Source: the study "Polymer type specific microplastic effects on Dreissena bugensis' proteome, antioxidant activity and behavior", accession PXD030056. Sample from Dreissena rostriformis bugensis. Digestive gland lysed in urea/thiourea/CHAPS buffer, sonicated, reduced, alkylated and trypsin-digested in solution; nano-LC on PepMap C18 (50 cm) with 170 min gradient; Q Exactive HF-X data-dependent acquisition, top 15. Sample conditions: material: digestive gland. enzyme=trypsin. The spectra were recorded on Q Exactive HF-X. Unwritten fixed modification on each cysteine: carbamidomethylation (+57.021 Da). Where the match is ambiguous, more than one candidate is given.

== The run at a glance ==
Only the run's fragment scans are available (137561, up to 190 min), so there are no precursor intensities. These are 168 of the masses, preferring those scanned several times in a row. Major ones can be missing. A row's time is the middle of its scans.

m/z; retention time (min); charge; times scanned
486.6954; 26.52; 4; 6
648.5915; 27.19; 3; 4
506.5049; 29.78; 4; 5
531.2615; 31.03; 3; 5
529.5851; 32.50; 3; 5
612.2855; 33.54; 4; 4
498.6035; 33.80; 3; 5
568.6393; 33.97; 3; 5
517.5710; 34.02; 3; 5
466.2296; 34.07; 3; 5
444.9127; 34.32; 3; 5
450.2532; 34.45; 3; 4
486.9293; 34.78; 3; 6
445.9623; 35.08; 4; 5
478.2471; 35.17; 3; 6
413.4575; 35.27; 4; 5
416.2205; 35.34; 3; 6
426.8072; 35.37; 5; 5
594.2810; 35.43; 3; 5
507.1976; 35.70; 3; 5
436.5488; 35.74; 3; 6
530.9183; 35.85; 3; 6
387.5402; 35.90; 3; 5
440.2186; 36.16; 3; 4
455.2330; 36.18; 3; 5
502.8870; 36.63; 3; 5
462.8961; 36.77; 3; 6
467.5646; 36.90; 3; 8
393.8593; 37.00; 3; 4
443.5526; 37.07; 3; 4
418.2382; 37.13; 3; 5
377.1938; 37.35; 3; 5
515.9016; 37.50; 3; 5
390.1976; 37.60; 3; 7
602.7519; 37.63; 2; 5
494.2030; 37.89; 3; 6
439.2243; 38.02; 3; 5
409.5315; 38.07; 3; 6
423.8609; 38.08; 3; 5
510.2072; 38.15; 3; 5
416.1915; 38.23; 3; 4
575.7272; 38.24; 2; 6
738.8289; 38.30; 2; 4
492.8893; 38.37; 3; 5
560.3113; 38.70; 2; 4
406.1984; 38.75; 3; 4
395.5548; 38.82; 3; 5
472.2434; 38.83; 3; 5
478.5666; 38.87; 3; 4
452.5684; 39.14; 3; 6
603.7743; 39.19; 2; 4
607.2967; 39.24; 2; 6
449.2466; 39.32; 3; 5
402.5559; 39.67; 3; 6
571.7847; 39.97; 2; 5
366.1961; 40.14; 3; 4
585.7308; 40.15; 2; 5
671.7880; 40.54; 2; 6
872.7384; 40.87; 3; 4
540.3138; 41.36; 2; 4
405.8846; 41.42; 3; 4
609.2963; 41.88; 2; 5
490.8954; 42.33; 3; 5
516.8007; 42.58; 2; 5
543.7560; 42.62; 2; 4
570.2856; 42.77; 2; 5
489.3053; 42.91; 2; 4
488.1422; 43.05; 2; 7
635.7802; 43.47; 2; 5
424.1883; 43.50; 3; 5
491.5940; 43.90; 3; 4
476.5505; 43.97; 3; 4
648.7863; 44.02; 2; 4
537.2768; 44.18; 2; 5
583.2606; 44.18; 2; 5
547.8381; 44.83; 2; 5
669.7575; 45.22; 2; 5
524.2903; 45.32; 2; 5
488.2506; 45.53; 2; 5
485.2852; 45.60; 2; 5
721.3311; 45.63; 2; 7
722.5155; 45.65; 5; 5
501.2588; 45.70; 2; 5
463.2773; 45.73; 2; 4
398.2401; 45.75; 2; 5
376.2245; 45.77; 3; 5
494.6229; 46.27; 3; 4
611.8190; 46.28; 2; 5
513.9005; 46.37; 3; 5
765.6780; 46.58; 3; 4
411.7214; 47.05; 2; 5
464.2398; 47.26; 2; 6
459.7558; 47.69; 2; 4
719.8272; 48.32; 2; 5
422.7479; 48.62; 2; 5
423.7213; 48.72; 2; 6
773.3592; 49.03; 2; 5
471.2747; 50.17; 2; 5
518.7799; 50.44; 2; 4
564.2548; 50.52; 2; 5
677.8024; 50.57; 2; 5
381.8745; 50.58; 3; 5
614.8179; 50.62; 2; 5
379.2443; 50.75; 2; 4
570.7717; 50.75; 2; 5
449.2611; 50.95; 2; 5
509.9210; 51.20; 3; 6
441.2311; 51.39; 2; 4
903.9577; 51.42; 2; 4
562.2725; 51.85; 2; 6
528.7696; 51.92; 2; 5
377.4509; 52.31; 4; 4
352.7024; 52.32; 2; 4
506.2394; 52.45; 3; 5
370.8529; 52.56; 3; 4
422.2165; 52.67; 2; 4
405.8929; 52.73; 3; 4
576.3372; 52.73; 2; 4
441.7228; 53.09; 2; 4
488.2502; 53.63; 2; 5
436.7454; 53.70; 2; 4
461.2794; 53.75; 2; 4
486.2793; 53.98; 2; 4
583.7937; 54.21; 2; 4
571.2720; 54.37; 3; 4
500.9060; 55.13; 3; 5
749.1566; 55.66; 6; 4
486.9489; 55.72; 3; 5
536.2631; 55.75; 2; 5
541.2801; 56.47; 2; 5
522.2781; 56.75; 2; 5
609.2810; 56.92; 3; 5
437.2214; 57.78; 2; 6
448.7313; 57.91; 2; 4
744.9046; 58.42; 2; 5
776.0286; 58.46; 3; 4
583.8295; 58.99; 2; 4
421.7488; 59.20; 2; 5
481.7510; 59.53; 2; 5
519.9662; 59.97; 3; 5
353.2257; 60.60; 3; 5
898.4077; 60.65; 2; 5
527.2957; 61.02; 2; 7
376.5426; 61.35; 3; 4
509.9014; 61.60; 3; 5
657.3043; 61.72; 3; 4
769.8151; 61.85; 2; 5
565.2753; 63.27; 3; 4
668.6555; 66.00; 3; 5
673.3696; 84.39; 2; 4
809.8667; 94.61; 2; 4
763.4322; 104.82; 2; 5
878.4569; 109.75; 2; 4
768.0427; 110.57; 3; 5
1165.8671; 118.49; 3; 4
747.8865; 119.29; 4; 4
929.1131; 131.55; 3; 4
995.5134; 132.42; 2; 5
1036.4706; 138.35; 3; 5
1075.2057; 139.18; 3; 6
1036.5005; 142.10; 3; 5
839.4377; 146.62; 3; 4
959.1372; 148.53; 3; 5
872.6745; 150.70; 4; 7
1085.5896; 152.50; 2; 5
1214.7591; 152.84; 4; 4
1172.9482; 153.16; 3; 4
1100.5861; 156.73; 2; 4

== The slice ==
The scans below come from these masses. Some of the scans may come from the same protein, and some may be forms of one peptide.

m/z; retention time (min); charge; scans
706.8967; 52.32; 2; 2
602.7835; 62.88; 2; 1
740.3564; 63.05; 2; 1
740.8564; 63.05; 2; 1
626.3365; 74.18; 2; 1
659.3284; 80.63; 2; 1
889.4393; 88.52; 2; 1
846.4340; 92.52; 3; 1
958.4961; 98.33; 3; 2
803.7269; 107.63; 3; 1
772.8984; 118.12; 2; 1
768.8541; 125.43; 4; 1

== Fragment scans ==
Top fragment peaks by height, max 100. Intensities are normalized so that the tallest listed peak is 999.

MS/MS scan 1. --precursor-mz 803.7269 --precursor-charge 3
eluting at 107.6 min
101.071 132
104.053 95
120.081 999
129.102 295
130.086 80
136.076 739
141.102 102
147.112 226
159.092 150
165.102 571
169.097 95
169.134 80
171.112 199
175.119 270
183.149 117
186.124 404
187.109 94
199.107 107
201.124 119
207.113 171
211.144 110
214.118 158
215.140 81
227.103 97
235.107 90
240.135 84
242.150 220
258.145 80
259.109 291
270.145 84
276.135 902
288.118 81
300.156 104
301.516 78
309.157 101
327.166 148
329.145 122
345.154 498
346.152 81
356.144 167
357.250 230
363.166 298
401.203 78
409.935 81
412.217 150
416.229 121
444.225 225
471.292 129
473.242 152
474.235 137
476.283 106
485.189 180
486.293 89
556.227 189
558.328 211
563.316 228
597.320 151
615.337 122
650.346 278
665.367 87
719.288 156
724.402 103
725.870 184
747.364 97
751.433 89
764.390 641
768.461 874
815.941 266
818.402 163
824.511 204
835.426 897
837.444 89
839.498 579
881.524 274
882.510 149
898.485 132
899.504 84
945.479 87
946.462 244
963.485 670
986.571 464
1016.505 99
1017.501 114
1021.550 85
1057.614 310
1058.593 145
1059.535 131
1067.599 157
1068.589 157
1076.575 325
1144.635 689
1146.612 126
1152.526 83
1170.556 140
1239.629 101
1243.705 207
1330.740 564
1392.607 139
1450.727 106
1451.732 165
Call: LGETLTPEEEAYLQANSSTSLR
Confidence in the match: confident, 99%
Source protein: Beta-catenin-interacting ICAT domain-containing protein (DPMN_118821, A0A9D4GKS9, Dreissena polymorpha)
Matched peaks:
101.071	immonium Q
136.076	immonium Y
171.112	b2
175.119	y1
288.118	internal-GET
300.156	b3
356.144	internal-PEE
401.203	b4
473.242	y9-18^2
476.283	y4
485.189	internal-PEEE
556.227	internal-PEEEA
563.316	y5
597.320	b6-18
615.337	b6
650.346	y6
719.288	internal-PEEEAY
747.364	y7-17
764.390	y7
818.402	y8-17
835.426	y8
945.479	y9-18
946.462	y9-17
963.485	y9
1059.535	y10-17
1076.575	y10
1170.556	b11
1239.629	y11
Probable second peptide in the scan: FQSVSAFAPISNPIK (2+), giving y1 147.112, b2 276.135, y3 357.250, b3 363.166, y4 471.292, y5 558.328, y7 768.461, y8 839.498, y9 986.571, y11 1144.635, y12 1243.705, y13 1330.740

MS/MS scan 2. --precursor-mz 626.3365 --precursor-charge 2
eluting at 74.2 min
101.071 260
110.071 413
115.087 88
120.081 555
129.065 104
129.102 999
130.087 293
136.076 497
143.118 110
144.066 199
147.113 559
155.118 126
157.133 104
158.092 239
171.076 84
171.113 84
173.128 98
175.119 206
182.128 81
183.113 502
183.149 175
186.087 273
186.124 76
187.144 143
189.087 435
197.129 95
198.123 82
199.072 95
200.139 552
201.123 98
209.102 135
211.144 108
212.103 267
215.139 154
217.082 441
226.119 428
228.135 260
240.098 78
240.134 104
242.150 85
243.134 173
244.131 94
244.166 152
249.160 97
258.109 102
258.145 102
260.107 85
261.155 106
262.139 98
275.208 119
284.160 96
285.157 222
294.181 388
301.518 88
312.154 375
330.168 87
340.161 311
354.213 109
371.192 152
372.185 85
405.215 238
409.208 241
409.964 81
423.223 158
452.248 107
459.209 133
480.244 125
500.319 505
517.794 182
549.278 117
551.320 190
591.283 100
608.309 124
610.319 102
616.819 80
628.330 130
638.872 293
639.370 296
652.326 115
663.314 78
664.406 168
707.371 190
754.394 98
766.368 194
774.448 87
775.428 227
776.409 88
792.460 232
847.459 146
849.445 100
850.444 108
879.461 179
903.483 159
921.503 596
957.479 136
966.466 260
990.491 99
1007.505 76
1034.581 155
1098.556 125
Call: DTIEQLKEFK as its M+1 isotope
Confidence in the match: confident, 99%
Source protein: Beta-catenin-interacting ICAT domain-containing protein (DPMN_118821, A0A9D4GKS9, Dreissena polymorpha)
Matched peaks:
101.071	immonium Q
120.081	immonium F
129.102	y1-18
130.087	y1-17
147.113	y1
189.087	a2
199.072	b2-18
217.082	b2
294.181	y2
312.154	b3-18
330.168	b3
371.192	internal-IEQ
405.215	y3-18
423.223	y3
452.248	y7-18^2
459.209	b4
517.794	y8^2
551.320	y4
616.819	precursor-18^2
664.406	y5
774.448	y6-18
775.428	y6-17
792.460	y6
903.483	y7-18
921.503	y7
957.479	b8
1034.581	y8

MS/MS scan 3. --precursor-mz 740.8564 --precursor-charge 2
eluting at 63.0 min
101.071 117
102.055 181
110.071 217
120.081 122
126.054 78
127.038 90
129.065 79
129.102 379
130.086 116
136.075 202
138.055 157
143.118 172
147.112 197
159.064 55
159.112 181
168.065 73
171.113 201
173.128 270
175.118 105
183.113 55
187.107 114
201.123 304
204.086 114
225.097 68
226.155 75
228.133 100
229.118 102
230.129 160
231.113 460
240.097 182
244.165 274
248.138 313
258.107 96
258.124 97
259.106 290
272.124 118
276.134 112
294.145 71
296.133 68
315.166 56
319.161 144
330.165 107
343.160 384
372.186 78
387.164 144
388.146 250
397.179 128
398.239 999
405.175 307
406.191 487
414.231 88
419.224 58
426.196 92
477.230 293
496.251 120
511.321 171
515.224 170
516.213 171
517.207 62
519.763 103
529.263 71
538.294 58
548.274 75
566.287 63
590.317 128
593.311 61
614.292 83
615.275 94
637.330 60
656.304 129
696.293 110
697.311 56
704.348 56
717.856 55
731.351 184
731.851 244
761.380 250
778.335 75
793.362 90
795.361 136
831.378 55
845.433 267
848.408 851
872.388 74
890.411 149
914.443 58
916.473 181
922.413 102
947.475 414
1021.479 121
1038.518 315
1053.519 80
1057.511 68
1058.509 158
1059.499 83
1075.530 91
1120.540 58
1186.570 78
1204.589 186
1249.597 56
Call: QFEQVSGNLASGDK as its M+1 isotope
Confidence in the match: confident, 99%
Source protein: Beta-catenin-interacting ICAT domain-containing protein (DPMN_118821, A0A9D4GKS9, Dreissena polymorpha)
Matched peaks:
101.071	a1
102.055	immonium E
120.081	immonium F
129.102	y1-18
130.086	y1-17
147.112	y1
159.112	internal-VS-28
187.107	internal-VS
228.133	internal-QV
240.097	internal-EQ-18
248.138	a2
258.107	internal-EQ
258.124	b2-18
259.106	b2-17
276.134	b2
315.166	internal-QVS
319.161	y3
372.186	y8-18^2
387.164	b3-18
388.146	b3-17
405.175	b3
406.191	y4
477.230	y5
515.224	b4-18
516.213	b4-17
529.263	y11-18^2
590.317	y6
614.292	b5-18
615.275	b5-17
704.348	y7
731.351	precursor-18^2
731.851	precursor-17^2
761.380	y8
831.378	y9-17
848.408	y9
872.388	b8-18
947.475	y10
1058.509	y11-17
1075.530	y11
1186.570	y12-18
1204.589	y12

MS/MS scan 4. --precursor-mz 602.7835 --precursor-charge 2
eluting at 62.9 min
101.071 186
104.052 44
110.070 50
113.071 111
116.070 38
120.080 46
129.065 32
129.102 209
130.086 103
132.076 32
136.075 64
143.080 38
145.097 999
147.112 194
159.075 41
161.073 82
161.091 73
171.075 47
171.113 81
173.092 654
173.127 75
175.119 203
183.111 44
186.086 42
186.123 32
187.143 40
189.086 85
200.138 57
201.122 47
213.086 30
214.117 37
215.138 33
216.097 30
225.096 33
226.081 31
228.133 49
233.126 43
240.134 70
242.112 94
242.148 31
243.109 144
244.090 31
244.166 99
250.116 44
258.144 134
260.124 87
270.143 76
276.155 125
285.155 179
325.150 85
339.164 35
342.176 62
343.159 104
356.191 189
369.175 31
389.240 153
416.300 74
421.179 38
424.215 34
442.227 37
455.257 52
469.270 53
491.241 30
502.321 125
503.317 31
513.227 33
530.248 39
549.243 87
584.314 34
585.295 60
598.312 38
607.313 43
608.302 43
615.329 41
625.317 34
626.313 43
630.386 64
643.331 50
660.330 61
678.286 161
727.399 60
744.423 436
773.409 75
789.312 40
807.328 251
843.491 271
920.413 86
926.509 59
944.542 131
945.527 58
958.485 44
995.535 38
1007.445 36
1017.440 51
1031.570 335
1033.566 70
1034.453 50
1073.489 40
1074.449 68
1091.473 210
Call: IGNLEEQMDR
Confidence in the match: confident, 99%
Source protein: Beta-catenin-interacting ICAT domain-containing protein (DPMN_118821, A0A9D4GKS9, Dreissena polymorpha)
Matched peaks:
101.071	immonium Q
104.052	immonium M
171.113	b2
175.119	y1
285.155	b3
549.243	y4
678.286	y5
789.312	y6-18
807.328	y6
920.413	y7
1034.453	y8
1074.449	y9-17
1091.473	y9

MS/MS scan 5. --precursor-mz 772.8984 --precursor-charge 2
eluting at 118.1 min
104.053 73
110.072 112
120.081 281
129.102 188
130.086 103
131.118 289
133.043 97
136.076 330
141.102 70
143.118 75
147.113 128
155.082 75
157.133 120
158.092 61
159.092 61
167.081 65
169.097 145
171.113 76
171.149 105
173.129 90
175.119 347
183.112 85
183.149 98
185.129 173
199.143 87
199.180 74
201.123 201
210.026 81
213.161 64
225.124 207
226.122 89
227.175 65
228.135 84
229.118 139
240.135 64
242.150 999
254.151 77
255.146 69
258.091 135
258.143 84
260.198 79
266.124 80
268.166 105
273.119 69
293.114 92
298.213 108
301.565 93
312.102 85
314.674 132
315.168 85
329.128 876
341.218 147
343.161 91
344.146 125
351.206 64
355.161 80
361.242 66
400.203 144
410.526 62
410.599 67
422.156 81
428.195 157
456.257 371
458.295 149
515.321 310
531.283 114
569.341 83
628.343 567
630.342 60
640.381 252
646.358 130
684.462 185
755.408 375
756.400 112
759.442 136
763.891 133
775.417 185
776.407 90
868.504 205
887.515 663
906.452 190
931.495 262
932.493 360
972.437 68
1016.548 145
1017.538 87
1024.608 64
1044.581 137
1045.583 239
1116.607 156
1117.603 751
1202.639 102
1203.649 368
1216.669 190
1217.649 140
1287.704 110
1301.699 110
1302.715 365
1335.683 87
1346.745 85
Call: CPAVTEPLNFLAGR
Confidence in the match: probable, 90%
Source protein: Aldehyde dehydrogenase domain-containing protein (DPMN_107742, A0A9D4QK56, Dreissena polymorpha)
Matched peaks:
120.081	immonium F
133.043	a1
158.092	y1-17
175.119	y1
258.091	b2
268.166	internal-PAV
329.128	b3
400.203	a4
428.195	b4
763.891	precursor-18^2
887.515	y8
1016.548	y9
1117.603	y10
1216.669	y11
1287.704	y12
Probable second peptide in the scan: IQVSAIGDIMGPTLK (2+), giving y1 147.113, b2 242.150, y2 260.198, b3 341.218, y4 458.295, y5 515.321, y6 646.358, y7 759.442, y9 931.495, y10 1044.581, y12 1202.639

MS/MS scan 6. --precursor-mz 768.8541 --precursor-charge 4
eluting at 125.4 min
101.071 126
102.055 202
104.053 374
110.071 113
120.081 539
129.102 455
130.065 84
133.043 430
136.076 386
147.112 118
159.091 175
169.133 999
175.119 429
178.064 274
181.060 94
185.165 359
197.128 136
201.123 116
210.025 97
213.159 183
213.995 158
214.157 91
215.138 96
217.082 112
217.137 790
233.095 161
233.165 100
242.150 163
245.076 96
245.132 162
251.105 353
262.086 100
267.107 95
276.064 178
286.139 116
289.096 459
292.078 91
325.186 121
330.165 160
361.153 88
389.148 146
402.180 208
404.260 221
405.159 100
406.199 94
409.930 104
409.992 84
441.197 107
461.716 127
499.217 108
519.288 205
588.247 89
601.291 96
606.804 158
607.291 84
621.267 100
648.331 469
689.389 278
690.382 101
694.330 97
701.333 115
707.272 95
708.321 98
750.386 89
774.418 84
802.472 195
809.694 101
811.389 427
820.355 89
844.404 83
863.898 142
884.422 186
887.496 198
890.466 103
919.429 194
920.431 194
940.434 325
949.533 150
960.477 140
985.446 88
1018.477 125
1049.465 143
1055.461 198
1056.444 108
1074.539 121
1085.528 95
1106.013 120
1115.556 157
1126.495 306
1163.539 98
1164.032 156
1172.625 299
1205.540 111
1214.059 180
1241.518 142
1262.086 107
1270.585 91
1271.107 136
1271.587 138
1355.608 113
Call: LMCQLTDLEELKEDLDADEYEDTKR
Confidence in the match: confident, 99%
Source protein: Beta-catenin-interacting ICAT domain-containing protein (DPMN_118821, A0A9D4GKS9, Dreissena polymorpha)
Matched peaks:
101.071	immonium Q
102.055	immonium E
104.053	immonium M
133.043	immonium C(cam)
136.076	immonium Y
175.119	y1
217.137	a2
245.132	b2
330.165	internal-LTD
402.180	internal-CQL
404.260	y3
405.159	b3
406.199	y6^2
461.716	y7-18^2
519.288	y4
621.267	y10^2
648.331	y5
809.694	y20^3
811.389	y6
863.898	y14^2
920.431	y15^2
940.434	y7
1049.465	y17^2
1055.461	y8
1106.013	y18^2
1126.495	y9
1163.539	y19^2
1164.032	y19^2 13C
1205.540	y20-17^2
1214.059	y20^2
1241.518	y10
1262.086	y21-17^2
1270.585	y21^2

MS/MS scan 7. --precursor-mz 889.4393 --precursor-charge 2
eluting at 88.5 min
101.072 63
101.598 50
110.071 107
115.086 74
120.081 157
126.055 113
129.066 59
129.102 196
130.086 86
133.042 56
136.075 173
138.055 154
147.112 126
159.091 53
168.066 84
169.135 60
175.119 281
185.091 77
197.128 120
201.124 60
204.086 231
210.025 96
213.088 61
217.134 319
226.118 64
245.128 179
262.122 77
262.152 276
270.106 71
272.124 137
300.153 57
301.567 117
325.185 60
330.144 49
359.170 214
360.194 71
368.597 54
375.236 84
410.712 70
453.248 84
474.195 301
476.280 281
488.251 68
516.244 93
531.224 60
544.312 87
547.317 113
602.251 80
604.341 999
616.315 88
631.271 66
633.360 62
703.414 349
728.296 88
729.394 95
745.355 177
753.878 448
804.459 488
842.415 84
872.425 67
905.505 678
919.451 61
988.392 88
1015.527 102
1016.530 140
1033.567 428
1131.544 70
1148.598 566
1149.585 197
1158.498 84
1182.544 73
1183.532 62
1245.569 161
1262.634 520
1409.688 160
Call: IGDPFNDNTTVGATISR
Confidence in the match: confident, 99%
Source protein: Aldehyde dehydrogenase domain-containing protein (DPMN_107742, A0A9D4QK56, Dreissena polymorpha)
Matched peaks:
120.081	immonium F
175.119	y1
245.128	y2-17
262.152	y2
270.106	internal-GDP
359.170	internal-PFN
375.236	y3
453.248	y9^2
474.195	internal-DPFN
476.280	y4
547.317	y5
604.341	y6
703.414	y7
804.459	y8
905.505	y9

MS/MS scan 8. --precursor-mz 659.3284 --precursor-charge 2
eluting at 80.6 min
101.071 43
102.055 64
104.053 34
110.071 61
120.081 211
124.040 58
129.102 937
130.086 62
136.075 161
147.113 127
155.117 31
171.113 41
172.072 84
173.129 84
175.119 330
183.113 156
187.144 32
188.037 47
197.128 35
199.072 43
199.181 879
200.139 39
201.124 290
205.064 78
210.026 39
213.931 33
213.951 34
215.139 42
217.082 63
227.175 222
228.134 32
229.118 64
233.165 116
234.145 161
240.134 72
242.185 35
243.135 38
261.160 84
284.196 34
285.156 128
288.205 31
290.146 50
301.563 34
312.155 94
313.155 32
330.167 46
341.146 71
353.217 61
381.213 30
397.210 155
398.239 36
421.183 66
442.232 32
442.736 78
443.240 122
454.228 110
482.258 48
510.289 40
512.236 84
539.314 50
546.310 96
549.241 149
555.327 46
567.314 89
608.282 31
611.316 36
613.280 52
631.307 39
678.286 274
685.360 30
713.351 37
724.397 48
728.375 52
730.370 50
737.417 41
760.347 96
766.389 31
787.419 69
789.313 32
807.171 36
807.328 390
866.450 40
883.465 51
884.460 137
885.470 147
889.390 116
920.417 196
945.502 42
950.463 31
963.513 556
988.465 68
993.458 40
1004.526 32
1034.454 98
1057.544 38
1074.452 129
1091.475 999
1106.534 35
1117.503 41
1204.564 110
Compared with scan 4, this peptide measures about 113.09 Da heavier. Recurring here: that scan's y1, y4, y5, y6, y7, y8 and y9. Shifted by that mass: that scan's b2 to 284.196 (b3 here), b3 to 398.239 (b4 here).
Call: LIGNLEEQMDR
Confidence in the match: confident, 99%
Source protein: Beta-catenin-interacting ICAT domain-containing protein (DPMN_118821, A0A9D4GKS9, Dreissena polymorpha)
Matched peaks:
101.071	immonium Q
102.055	immonium E
104.053	immonium M
175.119	y1
199.181	a2
227.175	b2
284.196	b3
285.156	internal-IGN
290.146	y2
381.213	b4-17
398.239	b4
421.183	y3
549.241	y4
678.286	y5
789.313	y6-18
807.328	y6
920.417	y7
1034.454	y8
1074.452	y9-17
1091.475	y9
1204.564	y10

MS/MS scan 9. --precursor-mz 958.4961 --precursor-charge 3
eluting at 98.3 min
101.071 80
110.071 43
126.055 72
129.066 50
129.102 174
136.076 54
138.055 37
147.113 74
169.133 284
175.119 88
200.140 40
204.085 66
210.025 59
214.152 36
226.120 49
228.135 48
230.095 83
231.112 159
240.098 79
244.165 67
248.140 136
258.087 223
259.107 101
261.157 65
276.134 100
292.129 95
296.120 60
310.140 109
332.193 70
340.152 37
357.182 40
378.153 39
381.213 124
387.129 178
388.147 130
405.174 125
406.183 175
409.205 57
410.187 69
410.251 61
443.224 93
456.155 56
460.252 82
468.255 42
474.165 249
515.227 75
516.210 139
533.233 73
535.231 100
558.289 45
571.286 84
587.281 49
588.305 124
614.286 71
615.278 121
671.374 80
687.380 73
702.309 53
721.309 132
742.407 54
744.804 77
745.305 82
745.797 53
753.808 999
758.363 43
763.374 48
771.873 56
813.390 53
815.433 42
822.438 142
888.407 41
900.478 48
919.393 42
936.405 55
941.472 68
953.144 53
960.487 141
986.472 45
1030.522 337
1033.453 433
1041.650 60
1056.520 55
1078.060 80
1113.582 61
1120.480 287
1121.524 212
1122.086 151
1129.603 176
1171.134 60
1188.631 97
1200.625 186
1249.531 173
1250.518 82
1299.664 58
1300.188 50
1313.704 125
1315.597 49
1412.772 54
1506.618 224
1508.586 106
Call: QFEQVSGNLASGDKVLAVAGSQVQQANK
Confidence in the match: confident, 99%
Source protein: Beta-catenin-interacting ICAT domain-containing protein (DPMN_118821, A0A9D4GKS9, Dreissena polymorpha)
Matched peaks:
101.071	a1
129.102	y1-18
147.113	y1
228.135	internal-VAG
248.140	a2
259.107	b2-17
261.157	y2
276.134	b2
332.193	y3
388.147	b3-17
405.174	b3
443.224	y4-17
460.252	y4
515.227	b4-18
516.210	b4-17
533.233	b4
571.286	y5-17
588.305	y5
614.286	b5-18
615.278	b5-17
687.380	y6
702.309	b6-17
771.873	b15-18^2
815.433	y7
900.478	y18^2
941.472	y9-18
986.472	b9-17
1030.522	y10
1056.520	b10-18
1078.060	y22^2
1129.603	y11
1171.134	y24^2
1200.625	y12
1299.664	y26^2
1313.704	y13
1315.597	b13-18
1412.772	y14

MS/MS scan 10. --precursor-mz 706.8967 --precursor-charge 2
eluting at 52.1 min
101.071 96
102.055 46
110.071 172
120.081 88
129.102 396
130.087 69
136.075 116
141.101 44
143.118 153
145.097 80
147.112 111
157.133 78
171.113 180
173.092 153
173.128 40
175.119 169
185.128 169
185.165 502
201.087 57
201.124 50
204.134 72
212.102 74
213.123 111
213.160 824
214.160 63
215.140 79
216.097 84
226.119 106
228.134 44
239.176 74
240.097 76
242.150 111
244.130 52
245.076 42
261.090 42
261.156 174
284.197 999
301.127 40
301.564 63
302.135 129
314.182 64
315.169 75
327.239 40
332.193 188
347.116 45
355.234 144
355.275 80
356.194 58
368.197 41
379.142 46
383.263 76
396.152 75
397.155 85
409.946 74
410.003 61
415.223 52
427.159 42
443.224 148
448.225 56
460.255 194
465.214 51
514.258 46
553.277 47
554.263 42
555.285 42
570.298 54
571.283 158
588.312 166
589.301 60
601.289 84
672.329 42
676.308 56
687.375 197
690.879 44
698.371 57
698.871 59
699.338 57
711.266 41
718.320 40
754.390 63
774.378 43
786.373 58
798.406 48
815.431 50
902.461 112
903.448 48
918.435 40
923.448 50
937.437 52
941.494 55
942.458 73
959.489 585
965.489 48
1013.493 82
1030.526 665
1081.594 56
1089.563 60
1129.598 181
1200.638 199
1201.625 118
Relative to scan 9, the neutral mass is about 1460.69 Da lighter. The peaks in common include scan 9's y3, y4, y5, y6, y7, y10, y11 and y12.
Call: VLAVAGSQVQQANK
Confidence in the match: confident, 99%
Source protein: Beta-catenin-interacting ICAT domain-containing protein (DPMN_118821, A0A9D4GKS9, Dreissena polymorpha)
Matched peaks:
101.071	immonium Q
129.102	y1-18
130.087	y1-17
143.118	internal-AV-28
147.112	y1
157.133	internal-LA-28
171.113	internal-AV
185.128	internal-LA
185.165	a2
213.160	b2
216.097	internal-SQ
228.134	internal-QV
242.150	internal-AVA
244.130	y2-17
261.156	y2
284.197	b3
314.182	y3-18
315.169	y3-17
332.193	y3
355.234	internal-LAVA
356.194	internal-QVQ
383.263	b4
443.224	y4-17
460.255	y4
571.283	y5-17
588.312	y5
687.375	y6
698.371	precursor-17^2
698.871	precursor-17^2 13C
798.406	y7-17
815.431	y7
902.461	y8
941.494	y9-18
942.458	y9-17
959.489	y9
1013.493	y10-17
1030.526	y10
1081.594	b11
1129.598	y11
1200.638	y12

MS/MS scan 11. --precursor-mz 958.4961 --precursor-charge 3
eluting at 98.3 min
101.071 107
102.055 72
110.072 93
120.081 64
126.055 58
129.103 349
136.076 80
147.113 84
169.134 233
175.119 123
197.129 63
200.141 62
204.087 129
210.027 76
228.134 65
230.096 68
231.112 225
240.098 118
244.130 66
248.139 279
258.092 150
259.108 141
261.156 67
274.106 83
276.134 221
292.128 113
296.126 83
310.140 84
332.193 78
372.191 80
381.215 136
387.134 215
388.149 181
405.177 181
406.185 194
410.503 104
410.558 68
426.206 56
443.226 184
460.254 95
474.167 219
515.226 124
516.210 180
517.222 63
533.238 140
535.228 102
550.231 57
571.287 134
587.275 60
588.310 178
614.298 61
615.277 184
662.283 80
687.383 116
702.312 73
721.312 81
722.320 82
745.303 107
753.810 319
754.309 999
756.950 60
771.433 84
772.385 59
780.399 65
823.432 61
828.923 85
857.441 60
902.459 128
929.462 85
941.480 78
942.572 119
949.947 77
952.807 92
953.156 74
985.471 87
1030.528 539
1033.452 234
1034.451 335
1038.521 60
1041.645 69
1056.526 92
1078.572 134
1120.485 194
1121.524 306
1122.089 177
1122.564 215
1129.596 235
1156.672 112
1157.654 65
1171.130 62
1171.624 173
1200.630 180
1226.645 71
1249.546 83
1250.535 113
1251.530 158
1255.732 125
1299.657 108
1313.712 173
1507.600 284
The same precursor as scan 9 and at about the same time. Recurring here: scan 9's y4, y5, y6, y10, y11, y12, y13 and y24^2.
Call: QFEQVSGNLASGDKVLAVAGSQVQQANK
Confidence in the match: confident, 99%
Source protein: Beta-catenin-interacting ICAT domain-containing protein (DPMN_118821, A0A9D4GKS9, Dreissena polymorpha)
Matched peaks:
101.071	a1
102.055	immonium E
120.081	immonium F
129.103	y1-18
147.113	y1
228.134	internal-VAG
244.130	y2-17
248.139	a2
259.108	b2-17
261.156	y2
276.134	b2
332.193	y3
372.191	internal-QVSG
388.149	b3-17
405.177	b3
443.226	y4-17
460.254	y4
515.226	b4-18
516.210	b4-17
533.238	b4
571.287	y5-17
588.310	y5
614.298	b5-18
615.277	b5-17
687.383	y6
702.312	b6-17
828.923	b16-17^2
902.459	y8
941.480	y9-18
985.471	b9-18
1030.528	y10
1129.596	y11
1171.130	y24^2
1200.630	y12
1226.645	y25-17^2
1313.712	y13
Probable second peptide in the scan: SGEMKEVDVGGVGTALLVR (2+), giving y1 175.119, b3 274.106, b6 662.283, y10 942.572, y11 1041.645, y12 1156.672, y13 1255.732

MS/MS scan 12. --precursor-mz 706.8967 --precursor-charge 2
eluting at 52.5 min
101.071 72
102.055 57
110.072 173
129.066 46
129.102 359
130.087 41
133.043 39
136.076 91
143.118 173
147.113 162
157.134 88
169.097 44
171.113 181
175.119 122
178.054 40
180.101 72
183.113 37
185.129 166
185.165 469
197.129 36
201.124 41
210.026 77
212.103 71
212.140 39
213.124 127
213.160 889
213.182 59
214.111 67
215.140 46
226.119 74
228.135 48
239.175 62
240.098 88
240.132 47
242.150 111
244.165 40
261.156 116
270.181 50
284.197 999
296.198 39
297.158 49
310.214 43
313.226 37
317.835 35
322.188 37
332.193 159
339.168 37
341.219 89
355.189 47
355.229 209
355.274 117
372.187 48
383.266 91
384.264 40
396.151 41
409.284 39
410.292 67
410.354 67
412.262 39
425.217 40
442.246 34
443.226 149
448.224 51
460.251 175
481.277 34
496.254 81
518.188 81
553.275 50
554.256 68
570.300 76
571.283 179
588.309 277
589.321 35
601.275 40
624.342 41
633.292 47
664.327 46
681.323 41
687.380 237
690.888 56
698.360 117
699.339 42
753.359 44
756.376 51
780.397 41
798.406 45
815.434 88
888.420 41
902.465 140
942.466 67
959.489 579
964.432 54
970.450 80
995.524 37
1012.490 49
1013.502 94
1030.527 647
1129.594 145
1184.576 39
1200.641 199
Same precursor as scan 10 and at about the same time. Recurring here: scan 10's y5, y6, y7, y8, y9, y10, y11 and y12.
Call: VLAVAGSQVQQANK
Confidence in the match: confident, 99%
Source protein: Beta-catenin-interacting ICAT domain-containing protein (DPMN_118821, A0A9D4GKS9, Dreissena polymorpha)
Matched peaks:
101.071	immonium Q
129.066	internal-AG
129.102	y1-18
130.087	y1-17
143.118	internal-AV-28
147.113	y1
157.134	internal-LA-28
171.113	internal-AV
185.129	internal-LA
185.165	a2
213.160	b2
228.135	internal-QV
242.150	internal-AVA
261.156	y2
284.197	b3
332.193	y3
372.187	internal-GSQV
383.266	b4
443.226	y4-17
460.251	y4
571.283	y5-17
588.309	y5
687.380	y6
798.406	y7-17
815.434	y7
902.465	y8
942.466	y9-17
959.489	y9
1013.502	y10-17
1030.527	y10
1129.594	y11
1200.641	y12

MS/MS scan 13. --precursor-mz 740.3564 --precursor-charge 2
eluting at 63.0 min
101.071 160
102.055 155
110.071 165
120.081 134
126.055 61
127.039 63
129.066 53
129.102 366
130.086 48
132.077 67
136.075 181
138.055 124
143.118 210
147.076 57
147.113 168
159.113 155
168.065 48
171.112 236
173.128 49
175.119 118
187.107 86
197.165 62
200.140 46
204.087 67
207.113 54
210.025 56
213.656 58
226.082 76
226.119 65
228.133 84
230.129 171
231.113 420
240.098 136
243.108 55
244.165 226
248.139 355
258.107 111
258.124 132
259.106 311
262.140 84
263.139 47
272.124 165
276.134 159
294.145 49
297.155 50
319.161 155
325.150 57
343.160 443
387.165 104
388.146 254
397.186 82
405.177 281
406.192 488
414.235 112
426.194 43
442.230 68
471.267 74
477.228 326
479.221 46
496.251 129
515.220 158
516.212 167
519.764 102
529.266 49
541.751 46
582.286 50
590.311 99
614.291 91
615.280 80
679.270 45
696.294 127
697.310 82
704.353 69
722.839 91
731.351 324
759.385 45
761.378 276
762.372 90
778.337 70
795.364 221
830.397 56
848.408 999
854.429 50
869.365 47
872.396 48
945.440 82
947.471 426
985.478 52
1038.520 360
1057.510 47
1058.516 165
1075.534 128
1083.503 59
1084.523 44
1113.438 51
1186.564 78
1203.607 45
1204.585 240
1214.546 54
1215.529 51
Relative to scan 9, the neutral mass is about 1393.77 Da lighter. Recurring here: scan 9's b2, b3 and y1.
Call: QFEQVSGNLASGDK
Confidence in the match: confident, 99%
Source protein: Beta-catenin-interacting ICAT domain-containing protein (DPMN_118821, A0A9D4GKS9, Dreissena polymorpha)
Matched peaks:
101.071	a1
102.055	immonium E
120.081	immonium F
129.102	y1-18
130.086	y1-17
147.113	y1
159.113	internal-VS-28
187.107	internal-VS
200.140	internal-QV-28
228.133	internal-QV
240.098	internal-EQ-18
248.139	a2
258.107	internal-EQ
258.124	b2-18
259.106	b2-17
262.140	y2
276.134	b2
319.161	y3
387.165	b3-18
388.146	b3-17
405.177	b3
406.192	y4
477.228	y5
515.220	b4-18
516.212	b4-17
529.266	y11-18^2
590.311	y6
614.291	b5-18
615.280	b5-17
704.353	y7
731.351	precursor-18^2
761.378	y8
830.397	y9-18
848.408	y9
872.396	b8-18
947.471	y10
985.478	b9-18
1058.516	y11-17
1075.534	y11
1186.564	y12-18
1204.585	y12

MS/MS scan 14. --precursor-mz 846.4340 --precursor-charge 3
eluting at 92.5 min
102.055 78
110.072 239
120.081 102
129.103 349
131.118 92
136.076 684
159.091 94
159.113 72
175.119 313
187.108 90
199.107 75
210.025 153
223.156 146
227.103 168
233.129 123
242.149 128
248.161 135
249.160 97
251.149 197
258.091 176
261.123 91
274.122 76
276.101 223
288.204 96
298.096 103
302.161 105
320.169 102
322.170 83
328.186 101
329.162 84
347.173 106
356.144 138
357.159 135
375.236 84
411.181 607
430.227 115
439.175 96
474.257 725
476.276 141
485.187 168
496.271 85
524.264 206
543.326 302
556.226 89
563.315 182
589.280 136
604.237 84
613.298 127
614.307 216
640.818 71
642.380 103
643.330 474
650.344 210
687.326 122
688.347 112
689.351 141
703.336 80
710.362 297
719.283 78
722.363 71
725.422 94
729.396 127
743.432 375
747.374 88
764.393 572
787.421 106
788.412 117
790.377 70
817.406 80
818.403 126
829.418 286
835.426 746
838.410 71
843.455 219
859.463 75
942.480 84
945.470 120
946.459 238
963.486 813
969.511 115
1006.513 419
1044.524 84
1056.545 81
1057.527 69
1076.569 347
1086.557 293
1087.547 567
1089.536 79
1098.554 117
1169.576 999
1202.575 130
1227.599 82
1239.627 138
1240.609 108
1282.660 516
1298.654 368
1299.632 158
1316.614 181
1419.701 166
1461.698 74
Relative to scan 1, the neutral mass is about 128.12 Da heavier. Recurring here: that scan's y4, y5, y6, y7, y8, y9, y10 and y11. Shifted by that mass: scan 1's b11 to 1298.654 (b12 here).
Call: KLGETLTPEEEAYLQANSSTSLR
Confidence in the match: probable, 90%
Source protein: Beta-catenin-interacting ICAT domain-containing protein (DPMN_118821, A0A9D4GKS9, Dreissena polymorpha)
Matched peaks:
102.055	immonium E
136.076	immonium Y
175.119	y1
288.204	y2
356.144	internal-PEE
375.236	y3
476.276	y4
485.187	internal-PEEE
556.226	internal-PEEEA
563.315	y5
614.307	b11^2
640.818	b12-18^2
642.380	b6
650.344	y6
719.283	internal-PEEEAY
722.363	b13-18^2
725.422	b7-18
743.432	b7
747.374	y7-17
764.393	y7
817.406	y8-18
818.403	y8-17
835.426	y8
945.470	y9-18
946.459	y9-17
963.486	y9
969.511	b9
1076.569	y10
1098.554	b10
1227.599	b11
1239.627	y11
1298.654	b12
1461.698	b13

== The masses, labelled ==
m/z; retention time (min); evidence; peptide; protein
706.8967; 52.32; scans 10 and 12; VLAVAGSQVQQANK; Beta-catenin-interacting ICAT domain-containing protein (A0A9D4GKS9)
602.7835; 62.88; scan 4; IGNLEEQMDR; Beta-catenin-interacting ICAT domain-containing protein (A0A9D4GKS9)
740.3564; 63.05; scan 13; QFEQVSGNLASGDK; Beta-catenin-interacting ICAT domain-containing protein (A0A9D4GKS9)
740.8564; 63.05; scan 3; QFEQVSGNLASGDK as its M+1 isotope; Beta-catenin-interacting ICAT domain-containing protein (A0A9D4GKS9)
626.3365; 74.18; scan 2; DTIEQLKEFK as its M+1 isotope; Beta-catenin-interacting ICAT domain-containing protein (A0A9D4GKS9)
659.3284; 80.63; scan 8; LIGNLEEQMDR; Beta-catenin-interacting ICAT domain-containing protein (A0A9D4GKS9)
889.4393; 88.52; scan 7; IGDPFNDNTTVGATISR; Aldehyde dehydrogenase domain-containing protein (A0A9D4QK56)
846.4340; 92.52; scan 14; KLGETLTPEEEAYLQANSSTSLR; Beta-catenin-interacting ICAT domain-containing protein (A0A9D4GKS9)
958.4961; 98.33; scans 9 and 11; QFEQVSGNLASGDKVLAVAGSQVQQANK; Beta-catenin-interacting ICAT domain-containing protein (A0A9D4GKS9)
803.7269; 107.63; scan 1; LGETLTPEEEAYLQANSSTSLR; Beta-catenin-interacting ICAT domain-containing protein (A0A9D4GKS9)
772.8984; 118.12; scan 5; CPAVTEPLNFLAGR; Aldehyde dehydrogenase domain-containing protein (A0A9D4QK56)
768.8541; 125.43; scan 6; LMCQLTDLEELKEDLDADEYEDTKR; Beta-catenin-interacting ICAT domain-containing protein (A0A9D4GKS9)

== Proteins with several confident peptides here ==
- Scans 1, 2, 3, 4, 6, 8, 9, 10, 11, 12, 13 and 14: 9 peptides of Beta-catenin-interacting ICAT domain-containing protein (DPMN_118821, A0A9D4GKS9, Dreissena polymorpha). These scans cover residues 12-57 and 140-190 of its 190 residues.
- Scans 5 and 7: 2 peptides of Aldehyde dehydrogenase domain-containing protein (DPMN_107742, A0A9D4QK56, Dreissena polymorpha). These scans cover residues 53-66 and 365-381 of its 425 residues.